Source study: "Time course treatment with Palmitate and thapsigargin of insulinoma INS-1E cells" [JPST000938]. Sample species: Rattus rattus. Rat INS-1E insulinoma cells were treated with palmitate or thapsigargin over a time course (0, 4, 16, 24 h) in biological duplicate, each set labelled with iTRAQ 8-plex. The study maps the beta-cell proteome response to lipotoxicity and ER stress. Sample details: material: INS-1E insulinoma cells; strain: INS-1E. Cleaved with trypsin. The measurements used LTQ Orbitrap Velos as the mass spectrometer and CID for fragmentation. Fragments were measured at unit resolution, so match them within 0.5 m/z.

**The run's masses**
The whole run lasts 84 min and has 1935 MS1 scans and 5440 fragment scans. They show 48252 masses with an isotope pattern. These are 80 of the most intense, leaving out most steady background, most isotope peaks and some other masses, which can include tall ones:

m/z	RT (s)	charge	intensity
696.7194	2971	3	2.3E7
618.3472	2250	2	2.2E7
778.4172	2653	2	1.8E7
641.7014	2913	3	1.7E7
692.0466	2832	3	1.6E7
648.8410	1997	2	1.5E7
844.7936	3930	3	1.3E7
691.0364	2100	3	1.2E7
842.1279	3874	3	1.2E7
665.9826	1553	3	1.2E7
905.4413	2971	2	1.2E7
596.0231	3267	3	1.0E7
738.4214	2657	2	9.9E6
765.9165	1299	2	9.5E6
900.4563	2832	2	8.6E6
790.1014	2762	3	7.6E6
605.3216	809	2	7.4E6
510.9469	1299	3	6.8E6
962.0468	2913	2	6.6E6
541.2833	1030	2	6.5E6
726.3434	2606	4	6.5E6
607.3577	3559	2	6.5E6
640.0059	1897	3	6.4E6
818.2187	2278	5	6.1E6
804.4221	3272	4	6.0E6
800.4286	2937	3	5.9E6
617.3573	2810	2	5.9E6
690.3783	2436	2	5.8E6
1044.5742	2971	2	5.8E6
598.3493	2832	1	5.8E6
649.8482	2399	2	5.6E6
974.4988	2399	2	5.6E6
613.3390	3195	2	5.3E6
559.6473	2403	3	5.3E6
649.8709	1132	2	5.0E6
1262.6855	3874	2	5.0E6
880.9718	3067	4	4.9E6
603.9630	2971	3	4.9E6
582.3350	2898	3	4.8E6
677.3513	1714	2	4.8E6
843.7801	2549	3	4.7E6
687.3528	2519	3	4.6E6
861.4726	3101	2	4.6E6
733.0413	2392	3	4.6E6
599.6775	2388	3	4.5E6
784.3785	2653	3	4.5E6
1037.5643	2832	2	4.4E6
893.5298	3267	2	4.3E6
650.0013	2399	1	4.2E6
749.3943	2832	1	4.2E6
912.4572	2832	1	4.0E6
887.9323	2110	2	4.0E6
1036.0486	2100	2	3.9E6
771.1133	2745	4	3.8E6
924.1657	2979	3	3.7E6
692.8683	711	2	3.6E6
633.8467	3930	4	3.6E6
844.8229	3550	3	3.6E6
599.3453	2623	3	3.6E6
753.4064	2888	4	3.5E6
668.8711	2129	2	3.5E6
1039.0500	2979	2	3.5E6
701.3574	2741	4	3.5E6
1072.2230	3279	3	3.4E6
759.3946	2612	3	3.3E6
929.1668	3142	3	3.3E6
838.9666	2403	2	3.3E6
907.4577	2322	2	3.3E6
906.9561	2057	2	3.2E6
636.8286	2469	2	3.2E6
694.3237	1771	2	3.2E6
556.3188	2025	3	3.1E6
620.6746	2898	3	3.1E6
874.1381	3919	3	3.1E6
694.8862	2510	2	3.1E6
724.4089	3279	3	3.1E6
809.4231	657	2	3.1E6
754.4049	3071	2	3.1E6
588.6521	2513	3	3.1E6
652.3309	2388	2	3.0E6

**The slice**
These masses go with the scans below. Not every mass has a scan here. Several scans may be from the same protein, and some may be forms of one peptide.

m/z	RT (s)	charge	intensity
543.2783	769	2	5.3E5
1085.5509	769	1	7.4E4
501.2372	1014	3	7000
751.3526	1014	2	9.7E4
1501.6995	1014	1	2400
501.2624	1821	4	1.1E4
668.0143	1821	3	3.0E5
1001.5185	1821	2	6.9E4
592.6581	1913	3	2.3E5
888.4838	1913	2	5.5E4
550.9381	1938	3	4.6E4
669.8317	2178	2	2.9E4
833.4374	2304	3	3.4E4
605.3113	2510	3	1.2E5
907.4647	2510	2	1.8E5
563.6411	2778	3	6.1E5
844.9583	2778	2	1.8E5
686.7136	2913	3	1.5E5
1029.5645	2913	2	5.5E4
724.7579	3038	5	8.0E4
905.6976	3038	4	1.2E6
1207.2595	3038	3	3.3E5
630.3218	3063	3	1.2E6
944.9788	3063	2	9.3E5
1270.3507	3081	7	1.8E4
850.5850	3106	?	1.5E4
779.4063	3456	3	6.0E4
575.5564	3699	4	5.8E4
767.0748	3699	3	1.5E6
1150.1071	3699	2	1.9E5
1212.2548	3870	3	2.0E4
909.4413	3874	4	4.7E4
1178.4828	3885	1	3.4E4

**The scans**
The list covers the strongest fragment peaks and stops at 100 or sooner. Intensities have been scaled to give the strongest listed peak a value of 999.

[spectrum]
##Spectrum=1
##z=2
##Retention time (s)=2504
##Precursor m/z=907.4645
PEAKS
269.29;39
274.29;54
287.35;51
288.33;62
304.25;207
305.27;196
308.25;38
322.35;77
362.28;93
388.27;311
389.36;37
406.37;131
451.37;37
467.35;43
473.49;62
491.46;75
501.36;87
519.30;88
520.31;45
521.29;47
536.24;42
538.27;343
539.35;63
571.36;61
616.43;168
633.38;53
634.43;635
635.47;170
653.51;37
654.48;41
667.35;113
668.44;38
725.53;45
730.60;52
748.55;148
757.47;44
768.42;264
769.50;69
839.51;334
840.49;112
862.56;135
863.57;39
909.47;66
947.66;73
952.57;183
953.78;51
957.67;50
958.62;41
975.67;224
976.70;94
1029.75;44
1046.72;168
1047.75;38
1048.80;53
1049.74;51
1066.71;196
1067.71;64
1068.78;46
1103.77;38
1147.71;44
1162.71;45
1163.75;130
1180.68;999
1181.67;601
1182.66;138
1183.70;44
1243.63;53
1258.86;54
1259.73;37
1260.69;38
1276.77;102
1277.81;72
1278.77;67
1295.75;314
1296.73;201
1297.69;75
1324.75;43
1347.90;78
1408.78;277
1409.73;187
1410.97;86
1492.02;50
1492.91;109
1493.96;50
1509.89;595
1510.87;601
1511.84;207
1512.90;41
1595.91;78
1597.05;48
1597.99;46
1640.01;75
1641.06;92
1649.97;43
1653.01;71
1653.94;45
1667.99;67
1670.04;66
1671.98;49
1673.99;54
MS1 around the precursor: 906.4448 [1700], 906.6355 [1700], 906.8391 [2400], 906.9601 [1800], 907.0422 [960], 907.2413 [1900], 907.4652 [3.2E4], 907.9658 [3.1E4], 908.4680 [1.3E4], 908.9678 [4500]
Ion assignments:
y2 304.25
b1 406.37
y3 467.35
a2 491.46
b2-H2O 501.36
b2 519.30
y4-NH3 521.29
y4 538.27
y4+i 539.35
b3-H2O 616.43
b3 634.43
b3+i 635.47
y5 667.35
y5+i 668.44
b4-H2O 730.60
b4 748.55
y6 768.42
y6+i 769.50
y7 839.51
y7+i 840.49
b5 862.56
b5+i 863.57
a6 947.66
y8 952.57
b6-H2O 957.67
b6 975.67
b6+i 976.70
b7-NH3 1029.75
b7 1046.72
b7+i 1047.75
y9 1066.71
y9+i 1067.71
b8 1147.71
y10-H2O 1162.71
y10 1180.68
y10+i 1181.67
b9-H2O 1258.86
b9 1276.77
b9+i 1277.81
y11 1295.75
y11+i 1296.73
b10 1347.90
y12 1408.78
y12+i 1409.73
b11-H2O 1492.91
b11 1510.87
b11+i 1511.84
b12 1640.01
b12+i 1641.06
Call: (+304.21)-TLDNNLATEAYER
Chance of being right: 99%

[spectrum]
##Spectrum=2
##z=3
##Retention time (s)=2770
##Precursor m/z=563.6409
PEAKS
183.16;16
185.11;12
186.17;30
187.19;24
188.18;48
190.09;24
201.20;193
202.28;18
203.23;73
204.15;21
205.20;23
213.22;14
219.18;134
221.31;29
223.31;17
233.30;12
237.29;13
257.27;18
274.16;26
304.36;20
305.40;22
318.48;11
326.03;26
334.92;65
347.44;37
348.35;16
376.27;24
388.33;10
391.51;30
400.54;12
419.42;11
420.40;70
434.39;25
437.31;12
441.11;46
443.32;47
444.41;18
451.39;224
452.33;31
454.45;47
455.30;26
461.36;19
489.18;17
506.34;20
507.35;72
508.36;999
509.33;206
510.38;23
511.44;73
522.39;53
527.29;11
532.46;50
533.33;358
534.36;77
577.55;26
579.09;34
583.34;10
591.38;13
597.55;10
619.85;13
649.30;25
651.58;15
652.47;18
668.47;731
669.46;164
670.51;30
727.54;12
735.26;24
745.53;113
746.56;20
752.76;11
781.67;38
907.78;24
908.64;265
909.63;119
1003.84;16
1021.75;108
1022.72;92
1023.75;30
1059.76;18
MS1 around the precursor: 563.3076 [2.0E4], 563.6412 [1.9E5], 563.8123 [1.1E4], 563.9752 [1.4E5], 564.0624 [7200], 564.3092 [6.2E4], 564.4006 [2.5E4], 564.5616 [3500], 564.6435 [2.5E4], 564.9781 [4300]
Ion assignments:
y4²⁺ 391.51
b1 420.40
y1-NH3 434.39
y1 451.39
y1+i 452.33
y2 508.36
y2+i 509.33
b6²⁺ 511.44
b2 533.33
b2+i 534.36
y7²⁺ 579.09
y3 668.47
y3+i 669.46
b4 745.53
b4+i 746.56
y4 781.67
b5 908.64
b5+i 909.63
b6 1021.75
Call: (+304.21)-DIPDYLC(+57.02)GK(+304.21)
Chance of being right: 99%

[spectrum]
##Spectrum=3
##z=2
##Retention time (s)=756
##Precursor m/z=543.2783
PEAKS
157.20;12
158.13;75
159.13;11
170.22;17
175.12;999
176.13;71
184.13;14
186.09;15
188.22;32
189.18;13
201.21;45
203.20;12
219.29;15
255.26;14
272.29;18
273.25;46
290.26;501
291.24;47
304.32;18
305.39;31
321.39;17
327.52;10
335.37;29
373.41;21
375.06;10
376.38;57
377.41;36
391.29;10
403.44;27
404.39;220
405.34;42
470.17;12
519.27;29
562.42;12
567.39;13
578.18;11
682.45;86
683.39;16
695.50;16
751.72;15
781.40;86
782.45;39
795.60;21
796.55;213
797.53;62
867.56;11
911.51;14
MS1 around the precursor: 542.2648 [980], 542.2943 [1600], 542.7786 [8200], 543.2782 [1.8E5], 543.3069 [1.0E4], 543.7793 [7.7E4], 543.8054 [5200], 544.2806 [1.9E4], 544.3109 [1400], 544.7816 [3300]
Ion assignments:
y1-NH3 158.13
y1 175.12
y2-NH3 273.25
y2 290.26
a1 376.38
b1 404.39
y5 519.27
y6 682.45
y6+i 683.39
b5 796.55
b5+i 797.53
Call: (+304.21)-VYGGDDR
Chance of being right: 98%

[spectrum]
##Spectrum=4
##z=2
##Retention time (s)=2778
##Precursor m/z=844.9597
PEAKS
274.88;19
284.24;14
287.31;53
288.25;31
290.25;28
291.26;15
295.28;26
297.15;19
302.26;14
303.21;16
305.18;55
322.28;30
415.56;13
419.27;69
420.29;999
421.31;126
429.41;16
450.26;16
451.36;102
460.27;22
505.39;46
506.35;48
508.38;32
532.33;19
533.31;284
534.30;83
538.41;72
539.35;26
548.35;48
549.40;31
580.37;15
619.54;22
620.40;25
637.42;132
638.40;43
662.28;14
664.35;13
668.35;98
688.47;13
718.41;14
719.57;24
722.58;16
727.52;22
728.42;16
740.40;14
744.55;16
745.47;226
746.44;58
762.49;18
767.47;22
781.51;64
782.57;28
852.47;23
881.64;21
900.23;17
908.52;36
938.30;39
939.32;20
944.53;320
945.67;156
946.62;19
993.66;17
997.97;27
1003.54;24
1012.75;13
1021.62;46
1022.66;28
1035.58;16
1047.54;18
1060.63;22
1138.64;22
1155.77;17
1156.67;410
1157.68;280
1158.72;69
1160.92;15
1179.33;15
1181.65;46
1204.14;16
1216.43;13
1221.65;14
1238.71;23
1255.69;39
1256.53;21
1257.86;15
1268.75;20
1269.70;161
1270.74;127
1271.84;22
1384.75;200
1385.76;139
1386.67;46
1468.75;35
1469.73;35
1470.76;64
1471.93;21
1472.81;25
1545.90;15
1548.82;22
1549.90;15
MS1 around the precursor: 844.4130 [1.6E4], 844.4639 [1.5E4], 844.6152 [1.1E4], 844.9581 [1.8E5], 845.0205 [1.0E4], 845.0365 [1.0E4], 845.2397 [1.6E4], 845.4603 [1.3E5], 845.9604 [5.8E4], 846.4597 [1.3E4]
The same neutral mass as scan 2, in a different charge state and at about the same time. Shared peaks include that scan's b2, b4, b5, b6, y1, y2, y3 and y4.
Ion assignments:
b1 420.29
b1+i 421.31
y1 451.36
a2 505.39
y2 508.38
b2 533.31
b2+i 534.30
y3 668.35
b4-H2O 727.52
b4 745.47
b4+i 746.44
y4 781.51
y4+i 782.57
b5 908.52
y5 944.53
y5+i 945.67
b6-H2O 1003.54
b6 1021.62
b6+i 1022.66
y7-H2O 1138.64
y7 1156.67
y7+i 1157.68
b7 1181.65
b8 1238.71
y8 1269.70
y8+i 1270.74
Call: (+304.21)-DIPDYLC(+57.02)GK(+304.21)
Chance of being right: 99%

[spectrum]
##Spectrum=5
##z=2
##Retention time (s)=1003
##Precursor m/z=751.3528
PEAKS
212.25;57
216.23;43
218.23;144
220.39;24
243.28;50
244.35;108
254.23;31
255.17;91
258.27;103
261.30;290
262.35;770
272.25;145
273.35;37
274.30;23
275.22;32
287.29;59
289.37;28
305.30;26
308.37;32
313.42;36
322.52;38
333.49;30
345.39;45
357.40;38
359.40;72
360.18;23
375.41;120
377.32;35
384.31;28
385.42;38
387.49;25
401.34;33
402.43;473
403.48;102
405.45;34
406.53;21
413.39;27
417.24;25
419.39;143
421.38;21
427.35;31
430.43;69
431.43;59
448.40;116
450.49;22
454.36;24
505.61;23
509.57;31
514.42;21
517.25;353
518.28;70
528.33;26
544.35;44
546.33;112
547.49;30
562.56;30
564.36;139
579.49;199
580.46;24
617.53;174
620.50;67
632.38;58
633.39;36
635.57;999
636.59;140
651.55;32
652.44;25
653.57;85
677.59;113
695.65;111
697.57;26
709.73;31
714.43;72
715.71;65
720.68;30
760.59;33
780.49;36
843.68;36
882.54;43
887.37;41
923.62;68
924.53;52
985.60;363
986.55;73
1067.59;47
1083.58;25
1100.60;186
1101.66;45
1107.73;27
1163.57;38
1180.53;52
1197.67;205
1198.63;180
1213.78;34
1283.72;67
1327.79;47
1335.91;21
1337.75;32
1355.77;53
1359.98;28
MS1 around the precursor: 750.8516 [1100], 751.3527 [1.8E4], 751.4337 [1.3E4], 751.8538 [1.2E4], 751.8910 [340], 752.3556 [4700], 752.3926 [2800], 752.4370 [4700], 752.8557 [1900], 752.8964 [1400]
Ion assignments:
y2-NH3 272.25
y2 289.37
y3-NH3 385.42
y3 402.43
y3+i 403.48
b1 419.39
y4 517.25
y4+i 518.28
b2 579.49
b2+i 580.46
y5 632.38
a3 714.43
y7 923.62
b5 985.60
b5+i 986.55
b6 1100.60
b6+i 1101.66
b7 1213.78
b8 1327.79
Call: (+304.21)-NC(+57.02)YQDDINR
Chance of being right: 99%

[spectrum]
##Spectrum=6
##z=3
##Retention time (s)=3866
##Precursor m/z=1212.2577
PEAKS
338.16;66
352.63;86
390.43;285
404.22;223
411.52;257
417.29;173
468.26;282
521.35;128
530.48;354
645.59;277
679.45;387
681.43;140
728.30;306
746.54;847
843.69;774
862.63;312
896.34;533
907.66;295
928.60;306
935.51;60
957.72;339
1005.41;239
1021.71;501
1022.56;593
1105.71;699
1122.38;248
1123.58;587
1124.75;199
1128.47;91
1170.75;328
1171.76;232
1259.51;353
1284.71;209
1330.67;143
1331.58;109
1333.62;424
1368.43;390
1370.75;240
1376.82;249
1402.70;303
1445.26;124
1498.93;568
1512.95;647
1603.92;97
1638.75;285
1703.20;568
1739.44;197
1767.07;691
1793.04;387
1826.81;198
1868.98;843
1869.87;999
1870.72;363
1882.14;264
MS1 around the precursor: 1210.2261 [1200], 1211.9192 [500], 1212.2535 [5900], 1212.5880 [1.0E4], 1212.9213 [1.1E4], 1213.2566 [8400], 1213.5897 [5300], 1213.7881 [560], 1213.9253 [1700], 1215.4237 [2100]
Ion assignments:
y4 530.48
y5 645.59
b3 679.45
y6 746.54
b5 907.66
y8 1021.71
y10 1259.51
y11 1330.67
y11+i 1331.58
b22²⁺ 1445.26
b11 1603.92
b12 1767.07
y16 1868.98
y16+i 1869.87
Call: (+304.21)-VQM(+15.99)LDYVISSFYPEIQAAHTC(+57.02)DTDNIQR
Chance of being right: 90%

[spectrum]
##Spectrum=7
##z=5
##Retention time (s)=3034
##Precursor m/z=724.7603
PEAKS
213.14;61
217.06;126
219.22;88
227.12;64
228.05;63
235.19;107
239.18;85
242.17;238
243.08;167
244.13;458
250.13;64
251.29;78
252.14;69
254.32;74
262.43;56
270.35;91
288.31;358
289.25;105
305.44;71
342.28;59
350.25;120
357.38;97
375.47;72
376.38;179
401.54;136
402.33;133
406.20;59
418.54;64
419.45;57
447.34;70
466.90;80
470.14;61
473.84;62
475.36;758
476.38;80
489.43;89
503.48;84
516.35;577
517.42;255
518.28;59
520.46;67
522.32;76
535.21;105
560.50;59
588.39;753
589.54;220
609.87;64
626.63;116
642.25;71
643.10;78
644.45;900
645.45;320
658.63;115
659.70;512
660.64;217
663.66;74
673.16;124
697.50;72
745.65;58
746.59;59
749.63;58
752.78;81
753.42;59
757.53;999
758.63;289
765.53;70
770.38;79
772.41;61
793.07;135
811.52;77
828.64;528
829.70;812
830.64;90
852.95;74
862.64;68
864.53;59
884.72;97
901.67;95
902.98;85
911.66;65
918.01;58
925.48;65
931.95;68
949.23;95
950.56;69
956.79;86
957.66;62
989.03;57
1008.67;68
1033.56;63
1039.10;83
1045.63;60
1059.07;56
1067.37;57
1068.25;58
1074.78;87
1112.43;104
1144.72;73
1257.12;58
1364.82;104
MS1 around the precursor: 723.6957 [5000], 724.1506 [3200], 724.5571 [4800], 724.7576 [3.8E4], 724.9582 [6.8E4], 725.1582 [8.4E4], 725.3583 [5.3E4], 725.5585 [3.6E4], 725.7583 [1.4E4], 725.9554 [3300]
Ion assignments:
y2-H2O 270.35
y2 288.31
b1 376.38
y3 401.54
b2 475.36
b2+i 476.38
y4 516.35
y4+i 517.42
a3 560.50
b3 588.39
b3+i 589.54
b9²⁺ or y5-H2O 626.63
y5 644.45
y5+i 645.45
b4 659.70
b4+i 660.64
b5 746.59
y21³⁺ 752.78
y6 757.53
y6+i 758.63
y7-NH3 811.52
y7 828.64
y16²⁺ 829.70
y8 956.79
y8+i 957.66
b7 1008.67
y10 1144.72
Call: (+304.21)-AVLASM(+15.99)DNENM(+15.99)HTPDIGGQGTTSQAIQDIIR
Chance of being right: 99%

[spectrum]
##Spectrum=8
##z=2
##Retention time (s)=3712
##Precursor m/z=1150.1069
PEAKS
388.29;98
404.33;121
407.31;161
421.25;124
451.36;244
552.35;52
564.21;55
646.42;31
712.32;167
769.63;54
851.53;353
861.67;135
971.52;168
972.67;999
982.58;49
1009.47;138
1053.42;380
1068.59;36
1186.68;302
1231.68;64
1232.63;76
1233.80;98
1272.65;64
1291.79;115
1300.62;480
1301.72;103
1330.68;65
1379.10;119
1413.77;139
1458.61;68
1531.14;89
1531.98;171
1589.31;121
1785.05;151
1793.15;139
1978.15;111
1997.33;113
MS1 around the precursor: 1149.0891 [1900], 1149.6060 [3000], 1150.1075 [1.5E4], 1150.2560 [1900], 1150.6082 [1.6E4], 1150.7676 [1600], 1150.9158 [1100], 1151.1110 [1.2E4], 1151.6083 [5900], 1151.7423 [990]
Ion assignments:
y1 451.36
y2 552.35
y3 712.32
y5-NH3 851.53
b6 971.52
y7 1068.59
b8 1231.68
b9-H2O 1300.62
b9-H2O+i 1301.72
b10-H2O 1413.77
y11 or b11 1531.14
y13 1793.15
Call: (+304.21)-TTDFSDFLSIVGC(+57.02)TK(+304.21)
Chance of being right: 99%

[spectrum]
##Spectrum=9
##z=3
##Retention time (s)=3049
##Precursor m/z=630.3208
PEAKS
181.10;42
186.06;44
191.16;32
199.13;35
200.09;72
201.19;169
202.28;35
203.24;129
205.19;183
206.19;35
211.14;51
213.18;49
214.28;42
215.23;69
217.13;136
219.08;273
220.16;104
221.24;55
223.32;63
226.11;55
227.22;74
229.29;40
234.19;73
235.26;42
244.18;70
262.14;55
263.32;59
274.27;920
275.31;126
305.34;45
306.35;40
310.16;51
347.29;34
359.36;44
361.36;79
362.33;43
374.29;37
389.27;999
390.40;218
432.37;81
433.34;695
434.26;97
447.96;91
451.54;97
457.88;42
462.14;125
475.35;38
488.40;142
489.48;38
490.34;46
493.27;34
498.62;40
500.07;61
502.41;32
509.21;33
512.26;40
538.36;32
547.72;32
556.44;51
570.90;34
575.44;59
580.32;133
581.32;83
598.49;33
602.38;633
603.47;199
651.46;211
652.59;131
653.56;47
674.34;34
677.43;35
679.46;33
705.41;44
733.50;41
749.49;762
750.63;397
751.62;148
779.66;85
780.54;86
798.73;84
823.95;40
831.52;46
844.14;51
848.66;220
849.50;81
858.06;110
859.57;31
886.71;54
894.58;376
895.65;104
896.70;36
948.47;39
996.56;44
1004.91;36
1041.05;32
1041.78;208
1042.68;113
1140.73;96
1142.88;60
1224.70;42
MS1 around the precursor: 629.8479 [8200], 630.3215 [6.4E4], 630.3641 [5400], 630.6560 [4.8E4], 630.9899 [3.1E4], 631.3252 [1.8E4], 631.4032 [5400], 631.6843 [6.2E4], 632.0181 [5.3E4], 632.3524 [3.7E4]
Ion assignments:
y2 274.27
y3 389.27
y3+i 390.40
b1 433.34
b1+i 434.26
b5²⁺ 447.96
y4 488.40
y4+i 489.48
b7²⁺ 570.90
b2 580.32
y5 602.38
y5+i 603.47
b3 651.46
y6 749.49
y6+i 750.63
b4 779.66
b12²⁺ 858.06
b5 894.58
b5+i 895.65
b7 1140.73
Call: (+304.21)-QFAQDFVM(+15.99)NVDVR
Chance of being right: 99%

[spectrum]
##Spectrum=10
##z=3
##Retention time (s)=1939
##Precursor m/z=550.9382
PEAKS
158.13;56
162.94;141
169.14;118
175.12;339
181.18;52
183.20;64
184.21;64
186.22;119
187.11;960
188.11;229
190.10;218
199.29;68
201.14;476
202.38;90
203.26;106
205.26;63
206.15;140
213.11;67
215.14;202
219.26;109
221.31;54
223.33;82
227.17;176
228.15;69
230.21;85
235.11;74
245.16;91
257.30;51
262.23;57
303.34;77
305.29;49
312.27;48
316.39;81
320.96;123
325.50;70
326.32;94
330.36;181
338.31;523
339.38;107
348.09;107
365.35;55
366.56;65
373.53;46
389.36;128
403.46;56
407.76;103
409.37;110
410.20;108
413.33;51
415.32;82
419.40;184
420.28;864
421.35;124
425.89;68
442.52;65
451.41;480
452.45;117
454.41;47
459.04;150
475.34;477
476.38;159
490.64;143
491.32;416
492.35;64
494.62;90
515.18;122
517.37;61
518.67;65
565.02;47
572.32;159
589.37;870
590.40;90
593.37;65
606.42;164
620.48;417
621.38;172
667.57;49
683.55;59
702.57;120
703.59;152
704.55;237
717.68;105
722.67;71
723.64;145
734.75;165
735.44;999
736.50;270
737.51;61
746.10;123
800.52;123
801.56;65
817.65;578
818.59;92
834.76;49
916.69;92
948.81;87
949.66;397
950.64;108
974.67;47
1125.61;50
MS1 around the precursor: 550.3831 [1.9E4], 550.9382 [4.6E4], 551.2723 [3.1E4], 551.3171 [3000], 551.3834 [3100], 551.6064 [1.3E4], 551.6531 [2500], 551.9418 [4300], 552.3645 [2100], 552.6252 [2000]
Ion assignments:
y1-NH3 158.13
y1 175.12
y2 338.31
y6²⁺ 409.37
b1 420.28
b1+i 421.35
y7²⁺ 459.04
y3 475.34
y3+i 476.38
b2 491.32
b2+i 492.35
y4 589.37
y4+i 590.40
b3 620.48
b3+i 621.38
y5 702.57
b4 735.44
b4+i 736.50
y6 817.65
y6+i 818.59
y7 916.69
b6 949.66
b6+i 950.64
Call: (+304.21)-DAEDVDLNHYR
Chance of being right: 99%

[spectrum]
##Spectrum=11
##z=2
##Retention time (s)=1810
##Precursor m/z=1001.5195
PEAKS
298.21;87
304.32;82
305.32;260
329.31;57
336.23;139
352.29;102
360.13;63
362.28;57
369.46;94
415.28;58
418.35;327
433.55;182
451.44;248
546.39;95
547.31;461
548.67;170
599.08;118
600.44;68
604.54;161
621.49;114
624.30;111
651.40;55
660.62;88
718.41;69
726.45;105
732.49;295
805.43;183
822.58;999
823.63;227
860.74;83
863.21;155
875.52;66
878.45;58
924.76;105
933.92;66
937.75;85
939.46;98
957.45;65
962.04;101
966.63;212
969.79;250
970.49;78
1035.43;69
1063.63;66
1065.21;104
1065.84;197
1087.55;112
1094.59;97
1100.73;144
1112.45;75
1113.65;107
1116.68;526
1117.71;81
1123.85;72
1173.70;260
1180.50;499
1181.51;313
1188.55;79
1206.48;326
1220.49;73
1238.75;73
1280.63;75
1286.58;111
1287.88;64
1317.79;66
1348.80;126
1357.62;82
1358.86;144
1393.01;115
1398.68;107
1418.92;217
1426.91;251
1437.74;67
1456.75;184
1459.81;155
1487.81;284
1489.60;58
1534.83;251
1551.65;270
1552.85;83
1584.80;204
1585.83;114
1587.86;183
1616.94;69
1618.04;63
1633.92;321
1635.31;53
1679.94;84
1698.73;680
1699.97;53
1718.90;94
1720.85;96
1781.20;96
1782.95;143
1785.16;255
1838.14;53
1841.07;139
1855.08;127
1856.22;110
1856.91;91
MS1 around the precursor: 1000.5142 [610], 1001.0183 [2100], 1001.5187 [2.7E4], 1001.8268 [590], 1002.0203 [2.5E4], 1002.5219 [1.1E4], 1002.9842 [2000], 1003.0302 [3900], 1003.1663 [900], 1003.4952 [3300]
Ion assignments:
b1 418.35
y1 451.44
y2-H2O 546.39
b2 547.31
b3 604.54
y3 651.40
b4 732.49
y5-NH3 805.43
y5 822.58
y5+i 823.63
y6 937.75
y8 1123.85
b8 1180.50
b8+i 1181.51
b9-NH3 1220.49
y10 1398.68
y11-H2O 1437.74
b12-NH3 1534.83
b12 1551.65
y12 1584.80
y12+i 1585.83
Call: (+304.21)-LEGQM(+15.99)GEDGNSIK(+304.21)
Chance of being right: 99%

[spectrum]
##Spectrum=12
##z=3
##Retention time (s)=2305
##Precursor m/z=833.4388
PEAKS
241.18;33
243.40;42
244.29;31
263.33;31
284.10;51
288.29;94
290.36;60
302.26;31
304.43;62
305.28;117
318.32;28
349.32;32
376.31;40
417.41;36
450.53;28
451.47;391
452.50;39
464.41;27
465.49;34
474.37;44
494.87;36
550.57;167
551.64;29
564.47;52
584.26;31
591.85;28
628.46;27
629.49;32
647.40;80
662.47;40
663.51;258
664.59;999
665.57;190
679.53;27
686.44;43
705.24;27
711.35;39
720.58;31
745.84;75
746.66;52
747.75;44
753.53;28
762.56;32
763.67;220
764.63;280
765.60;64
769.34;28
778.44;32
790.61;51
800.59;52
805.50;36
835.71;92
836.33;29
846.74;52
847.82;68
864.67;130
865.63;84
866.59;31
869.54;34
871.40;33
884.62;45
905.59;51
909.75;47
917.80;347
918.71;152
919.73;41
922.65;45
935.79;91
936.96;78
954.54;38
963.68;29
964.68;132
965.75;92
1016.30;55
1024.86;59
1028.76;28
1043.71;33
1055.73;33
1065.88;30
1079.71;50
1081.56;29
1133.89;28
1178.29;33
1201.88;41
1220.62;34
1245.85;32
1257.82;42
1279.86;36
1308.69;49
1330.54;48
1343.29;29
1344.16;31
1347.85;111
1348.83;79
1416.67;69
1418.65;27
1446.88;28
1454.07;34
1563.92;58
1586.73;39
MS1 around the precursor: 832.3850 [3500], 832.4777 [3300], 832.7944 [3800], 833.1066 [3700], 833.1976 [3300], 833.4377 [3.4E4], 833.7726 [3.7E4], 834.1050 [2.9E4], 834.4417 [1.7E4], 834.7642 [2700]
Ion assignments:
y1 451.47
y1+i 452.50
b1 465.49
y2 550.57
y2+i 551.64
b2 564.47
b3 663.51
y3 664.59
y3+i 665.57
y4 763.67
b4 764.63
b4+i 765.60
b5 835.71
y5-H2O 846.74
y5 864.67
y5+i 865.63
b15²⁺ or y6-H2O 917.80
y6 935.79
b6 964.68
b6+i 965.75
b7 1079.71
y9 1279.86
b10 1347.85
b10+i 1348.83
b12 1563.92
Call: (+304.21)-C(+57.02)VVTAEDGT(-18.01)QSEATVNVK(+304.21)
Chance of being right: 45%
Also possible: (+304.21)-C(+57.02)VVTAEDGTQS(-18.01)EATVNVK(+304.21), probability 20%; (+304.21)-C(+57.02)VVTAEDGTQSE(-18.01)ATVNVK(+304.21), probability 10%; (+304.21)-C(+57.02)VVTAED(-18.01)GTQSEATVNVK(+304.21), probability 10%
The doubt is over which residue is modified.

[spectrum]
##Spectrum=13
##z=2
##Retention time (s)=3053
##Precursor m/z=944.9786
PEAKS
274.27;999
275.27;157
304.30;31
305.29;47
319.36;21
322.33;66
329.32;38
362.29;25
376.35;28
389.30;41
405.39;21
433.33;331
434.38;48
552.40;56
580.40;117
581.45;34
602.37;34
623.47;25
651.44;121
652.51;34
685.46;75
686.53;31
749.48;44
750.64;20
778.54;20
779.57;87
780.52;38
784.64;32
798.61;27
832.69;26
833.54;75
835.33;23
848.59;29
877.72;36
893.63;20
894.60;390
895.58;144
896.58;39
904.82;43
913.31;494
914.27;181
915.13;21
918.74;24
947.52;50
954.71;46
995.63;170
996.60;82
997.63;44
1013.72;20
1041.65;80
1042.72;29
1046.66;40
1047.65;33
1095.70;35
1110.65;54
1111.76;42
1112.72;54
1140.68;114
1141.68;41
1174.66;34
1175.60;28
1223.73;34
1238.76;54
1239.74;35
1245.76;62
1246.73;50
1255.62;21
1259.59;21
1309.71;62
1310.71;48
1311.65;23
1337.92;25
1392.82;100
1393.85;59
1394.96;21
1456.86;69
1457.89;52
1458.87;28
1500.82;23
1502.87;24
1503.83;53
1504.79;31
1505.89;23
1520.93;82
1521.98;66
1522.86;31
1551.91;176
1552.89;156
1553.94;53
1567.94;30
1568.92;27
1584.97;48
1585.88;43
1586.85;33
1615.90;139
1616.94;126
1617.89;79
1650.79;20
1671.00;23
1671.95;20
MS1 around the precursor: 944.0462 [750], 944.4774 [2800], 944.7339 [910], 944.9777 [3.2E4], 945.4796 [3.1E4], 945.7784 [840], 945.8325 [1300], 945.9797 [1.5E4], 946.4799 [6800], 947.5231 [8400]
Same neutral mass as scan 9, in a different charge state and at about the same time. Shared peaks include that scan's b3, b4, b5, b7, y2, y3, y5 and y6.
Ion assignments:
y2 274.27
y3 389.30
a1 405.39
b1 433.33
b1+i 434.38
a2 552.40
b2 580.40
b2+i 581.45
y5 602.37
a3 623.47
b3 651.44
b3+i 652.51
y6 749.48
y6+i 750.64
b4 779.57
b4+i 780.52
y7 848.59
b5 894.60
b5+i 895.58
y8 995.63
y8+i 996.60
a6 1013.72
b6 1041.65
b6+i 1042.72
y9 1110.65
y9+i 1111.76
a7 1112.72
b7 1140.68
b7+i 1141.68
y10 1238.76
y10+i 1239.74
y11 1309.71
y11+i 1310.71
y12 1456.86
y12+i 1457.89
b10 1500.82
b11 1615.90
b11+i 1616.94
Call: (+304.21)-QFAQDFVM(+15.99)NVDVR
Chance of being right: 99%

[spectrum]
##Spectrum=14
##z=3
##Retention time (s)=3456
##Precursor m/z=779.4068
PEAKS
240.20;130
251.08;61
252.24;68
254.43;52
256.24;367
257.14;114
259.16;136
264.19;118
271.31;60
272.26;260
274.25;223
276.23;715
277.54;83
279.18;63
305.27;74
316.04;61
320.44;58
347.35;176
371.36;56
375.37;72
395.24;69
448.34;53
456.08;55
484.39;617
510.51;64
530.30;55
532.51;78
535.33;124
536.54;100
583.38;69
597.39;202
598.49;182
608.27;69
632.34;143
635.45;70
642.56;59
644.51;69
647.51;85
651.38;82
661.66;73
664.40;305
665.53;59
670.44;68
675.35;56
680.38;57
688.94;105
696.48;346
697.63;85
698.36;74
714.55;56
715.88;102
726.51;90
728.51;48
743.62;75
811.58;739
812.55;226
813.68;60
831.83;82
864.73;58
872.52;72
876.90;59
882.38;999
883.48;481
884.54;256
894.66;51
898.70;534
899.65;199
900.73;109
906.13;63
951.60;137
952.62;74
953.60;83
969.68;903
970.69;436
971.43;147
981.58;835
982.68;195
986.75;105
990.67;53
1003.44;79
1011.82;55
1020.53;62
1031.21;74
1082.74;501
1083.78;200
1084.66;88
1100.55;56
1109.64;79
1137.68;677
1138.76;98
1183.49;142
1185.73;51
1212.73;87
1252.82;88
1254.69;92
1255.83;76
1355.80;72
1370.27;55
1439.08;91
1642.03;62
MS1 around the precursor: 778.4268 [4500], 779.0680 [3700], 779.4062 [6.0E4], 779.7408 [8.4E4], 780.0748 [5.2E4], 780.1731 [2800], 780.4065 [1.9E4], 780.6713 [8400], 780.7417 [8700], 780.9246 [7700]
Ion assignments:
y2 276.23
y3 347.35
y4 484.39
b2 535.33
y5 597.39
b3 664.40
b3+i 665.53
y6 696.48
y6+i 697.63
y7 811.58
y7+i 812.55
b5 882.38
b5+i 883.48
y8 898.70
y8+i 899.65
y9-H2O 951.60
a6 953.60
y9 969.68
y9+i 970.69
b6 981.58
b6+i 982.68
b16-H2O²⁺ 986.75
b17²⁺ 1031.21
y10 1082.74
y10+i 1083.78
b8-H2O 1137.68
b8-H2O+i 1138.76
b9 1254.69
b9+i 1255.83
y13 1355.80
Call: (+304.21)-DDEFAVSSVLASDVIHATR
Chance of being right: 99%

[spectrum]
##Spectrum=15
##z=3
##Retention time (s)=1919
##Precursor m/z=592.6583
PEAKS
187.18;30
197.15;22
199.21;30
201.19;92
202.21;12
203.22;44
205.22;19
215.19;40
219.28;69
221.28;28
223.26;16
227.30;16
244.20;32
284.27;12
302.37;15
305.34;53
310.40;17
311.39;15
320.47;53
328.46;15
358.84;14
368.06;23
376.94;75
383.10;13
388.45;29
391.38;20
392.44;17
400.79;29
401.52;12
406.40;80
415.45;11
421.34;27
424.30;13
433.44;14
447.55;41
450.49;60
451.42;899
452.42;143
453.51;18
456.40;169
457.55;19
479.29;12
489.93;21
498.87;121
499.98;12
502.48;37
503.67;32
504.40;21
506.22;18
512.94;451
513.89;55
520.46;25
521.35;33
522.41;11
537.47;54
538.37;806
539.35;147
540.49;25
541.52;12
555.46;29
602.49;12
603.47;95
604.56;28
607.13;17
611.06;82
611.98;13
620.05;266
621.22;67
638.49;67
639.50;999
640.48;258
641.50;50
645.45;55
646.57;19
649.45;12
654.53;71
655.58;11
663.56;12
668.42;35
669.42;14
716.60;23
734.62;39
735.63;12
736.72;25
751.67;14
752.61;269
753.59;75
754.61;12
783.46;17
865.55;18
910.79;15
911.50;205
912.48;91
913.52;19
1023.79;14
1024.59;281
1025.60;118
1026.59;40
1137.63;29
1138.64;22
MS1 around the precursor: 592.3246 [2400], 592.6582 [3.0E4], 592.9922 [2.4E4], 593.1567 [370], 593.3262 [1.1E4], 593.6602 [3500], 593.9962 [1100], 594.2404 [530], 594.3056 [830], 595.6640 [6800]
Ion assignments:
y4²⁺ 376.94
b1 406.40
y1 451.42
y1+i 452.42
b5²⁺ 456.40
b6²⁺ 512.94
y2-H2O 520.46
b2 521.35
b2+i 522.41
y2 538.37
y2+i 539.35
b8-H2O²⁺ 611.06
b8²⁺ 620.05
y3 639.50
y3+i 640.48
b3 668.42
b3+i 669.42
y4-H2O 734.62
y4-H2O+i 735.63
y4 752.61
y4+i 753.59
b5 911.50
b5+i 912.48
b6 1024.59
b6+i 1025.60
b7 1137.63
b7+i 1138.64
Call: (+304.21)-TDM(+15.99)DQIITSK(+304.21)
Chance of being right: 99%

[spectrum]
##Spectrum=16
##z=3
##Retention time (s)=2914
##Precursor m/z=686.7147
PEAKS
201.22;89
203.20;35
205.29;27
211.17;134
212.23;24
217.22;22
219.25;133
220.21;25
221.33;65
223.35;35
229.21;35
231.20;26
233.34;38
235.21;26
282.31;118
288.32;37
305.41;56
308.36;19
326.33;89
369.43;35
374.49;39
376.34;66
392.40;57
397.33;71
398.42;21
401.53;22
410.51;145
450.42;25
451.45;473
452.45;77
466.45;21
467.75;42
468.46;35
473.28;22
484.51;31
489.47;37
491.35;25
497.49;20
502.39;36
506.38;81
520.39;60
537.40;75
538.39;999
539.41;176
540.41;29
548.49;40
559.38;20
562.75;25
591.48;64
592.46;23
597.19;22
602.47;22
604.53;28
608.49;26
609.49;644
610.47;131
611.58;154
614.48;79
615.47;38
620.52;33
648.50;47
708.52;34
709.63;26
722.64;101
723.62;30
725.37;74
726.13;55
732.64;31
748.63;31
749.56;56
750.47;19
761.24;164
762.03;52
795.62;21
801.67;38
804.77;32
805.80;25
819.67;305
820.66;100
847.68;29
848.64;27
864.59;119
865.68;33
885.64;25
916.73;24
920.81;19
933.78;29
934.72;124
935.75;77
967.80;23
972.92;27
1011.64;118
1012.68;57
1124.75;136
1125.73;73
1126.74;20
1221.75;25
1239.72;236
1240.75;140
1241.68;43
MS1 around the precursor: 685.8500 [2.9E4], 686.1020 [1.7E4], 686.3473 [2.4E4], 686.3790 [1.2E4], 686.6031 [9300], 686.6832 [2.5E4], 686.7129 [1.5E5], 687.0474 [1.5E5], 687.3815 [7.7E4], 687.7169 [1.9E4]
Ion assignments:
b1 392.40
y5²⁺ 410.51
y1 451.45
y1+i 452.45
b2-H2O 502.39
b6²⁺ 506.38
b2 520.39
y2 538.39
y2+i 539.41
y3-H2O 591.48
y3 609.49
y3+i 610.47
b8-H2O²⁺ 611.58
b3 648.50
y4 722.64
y4+i 723.62
b4 749.56
b4+i 750.47
b11²⁺ or y11-H2O²⁺ 761.24
y5-H2O 801.67
y5 819.67
y5+i 820.66
b5 864.59
b5+i 865.68
y6 934.72
y6+i 935.75
b6 1011.64
b6+i 1012.68
b7 1124.75
b7+i 1125.73
b8-H2O 1221.75
b8 1239.72
b8+i 1240.75
Call: (+304.21)-SQQTDFIDPLASK(+304.21)
Chance of being right: 99%

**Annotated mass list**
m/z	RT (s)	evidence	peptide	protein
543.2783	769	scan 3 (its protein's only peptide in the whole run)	(+304.21)-VYGGDDR	Hagh (rests on one peptide)
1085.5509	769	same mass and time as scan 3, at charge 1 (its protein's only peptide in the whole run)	(+304.21)-VYGGDDR	Hagh (rests on one peptide)
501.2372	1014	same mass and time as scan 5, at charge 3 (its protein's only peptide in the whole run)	(+304.21)-NC(+57.02)YQDDINR	Usp8 (rests on one peptide)
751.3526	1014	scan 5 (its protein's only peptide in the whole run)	(+304.21)-NC(+57.02)YQDDINR	Usp8 (rests on one peptide)
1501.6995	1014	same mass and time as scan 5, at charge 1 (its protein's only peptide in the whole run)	(+304.21)-NC(+57.02)YQDDINR	Usp8 (rests on one peptide)
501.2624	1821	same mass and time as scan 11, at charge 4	(+304.21)-LEGQM(+15.99)GEDGNSIK(+304.21)	Ncam1
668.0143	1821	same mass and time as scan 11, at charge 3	(+304.21)-LEGQM(+15.99)GEDGNSIK(+304.21)	Ncam1
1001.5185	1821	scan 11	(+304.21)-LEGQM(+15.99)GEDGNSIK(+304.21)	Ncam1
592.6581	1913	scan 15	(+304.21)-TDM(+15.99)DQIITSK(+304.21)	Niban2
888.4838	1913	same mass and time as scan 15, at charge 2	(+304.21)-TDM(+15.99)DQIITSK(+304.21)	Niban2
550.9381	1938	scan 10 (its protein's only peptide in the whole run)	(+304.21)-DAEDVDLNHYR	Ppp1r7 (rests on one peptide)
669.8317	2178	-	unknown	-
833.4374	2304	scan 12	(+304.21)-C(+57.02)VVTAEDGT(-18.01)QSEATVNVK(+304.21) (site uncertain)	Ncam1
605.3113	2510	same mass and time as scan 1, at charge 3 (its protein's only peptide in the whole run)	(+304.21)-TLDNNLATEAYER	Cdc42bpa (rests on one peptide)
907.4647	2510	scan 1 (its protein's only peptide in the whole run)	(+304.21)-TLDNNLATEAYER	Cdc42bpa (rests on one peptide)
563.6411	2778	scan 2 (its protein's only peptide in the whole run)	(+304.21)-DIPDYLC(+57.02)GK(+304.21)	Stub1 (rests on one peptide)
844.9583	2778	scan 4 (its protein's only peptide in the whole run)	(+304.21)-DIPDYLC(+57.02)GK(+304.21)	Stub1 (rests on one peptide)
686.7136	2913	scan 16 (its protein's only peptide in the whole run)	(+304.21)-SQQTDFIDPLASK(+304.21)	Ell (rests on one peptide)
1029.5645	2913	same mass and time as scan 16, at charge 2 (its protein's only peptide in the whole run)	(+304.21)-SQQTDFIDPLASK(+304.21)	Ell (rests on one peptide)
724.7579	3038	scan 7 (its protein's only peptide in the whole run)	(+304.21)-AVLASM(+15.99)DNENM(+15.99)HTPDIGGQGTTSQAIQDIIR	Idh3g (rests on one peptide)
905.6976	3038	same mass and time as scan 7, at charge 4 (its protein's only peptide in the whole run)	(+304.21)-AVLASM(+15.99)DNENM(+15.99)HTPDIGGQGTTSQAIQDIIR	Idh3g (rests on one peptide)
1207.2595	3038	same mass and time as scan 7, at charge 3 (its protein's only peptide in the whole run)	(+304.21)-AVLASM(+15.99)DNENM(+15.99)HTPDIGGQGTTSQAIQDIIR	Idh3g (rests on one peptide)
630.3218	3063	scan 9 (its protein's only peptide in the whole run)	(+304.21)-QFAQDFVM(+15.99)NVDVR	Prmt3 (rests on one peptide)
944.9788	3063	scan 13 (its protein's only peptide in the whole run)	(+304.21)-QFAQDFVM(+15.99)NVDVR	Prmt3 (rests on one peptide)
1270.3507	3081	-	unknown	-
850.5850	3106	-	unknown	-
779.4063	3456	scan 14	(+304.21)-DDEFAVSSVLASDVIHATR	Cdc42bpb
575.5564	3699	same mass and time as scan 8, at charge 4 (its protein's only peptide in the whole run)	(+304.21)-TTDFSDFLSIVGC(+57.02)TK(+304.21)	Chordc1 (rests on one peptide)
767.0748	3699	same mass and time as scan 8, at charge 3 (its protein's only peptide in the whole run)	(+304.21)-TTDFSDFLSIVGC(+57.02)TK(+304.21)	Chordc1 (rests on one peptide)
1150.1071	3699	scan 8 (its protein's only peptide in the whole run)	(+304.21)-TTDFSDFLSIVGC(+57.02)TK(+304.21)	Chordc1 (rests on one peptide)
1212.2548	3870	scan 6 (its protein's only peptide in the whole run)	(+304.21)-VQM(+15.99)LDYVISSFYPEIQAAHTC(+57.02)DTDNIQR	Selenoo (rests on one peptide)
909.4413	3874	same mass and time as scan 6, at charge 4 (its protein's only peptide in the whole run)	(+304.21)-VQM(+15.99)LDYVISSFYPEIQAAHTC(+57.02)DTDNIQR	Selenoo (rests on one peptide)
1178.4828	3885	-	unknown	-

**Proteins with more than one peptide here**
- Scans 11 and 12: 2 peptides of Neural cell adhesion molecule 1 (Ncam1, P13596, Rattus norvegicus). These scans cover residues 96-113 and 617-629 of its 858 residues.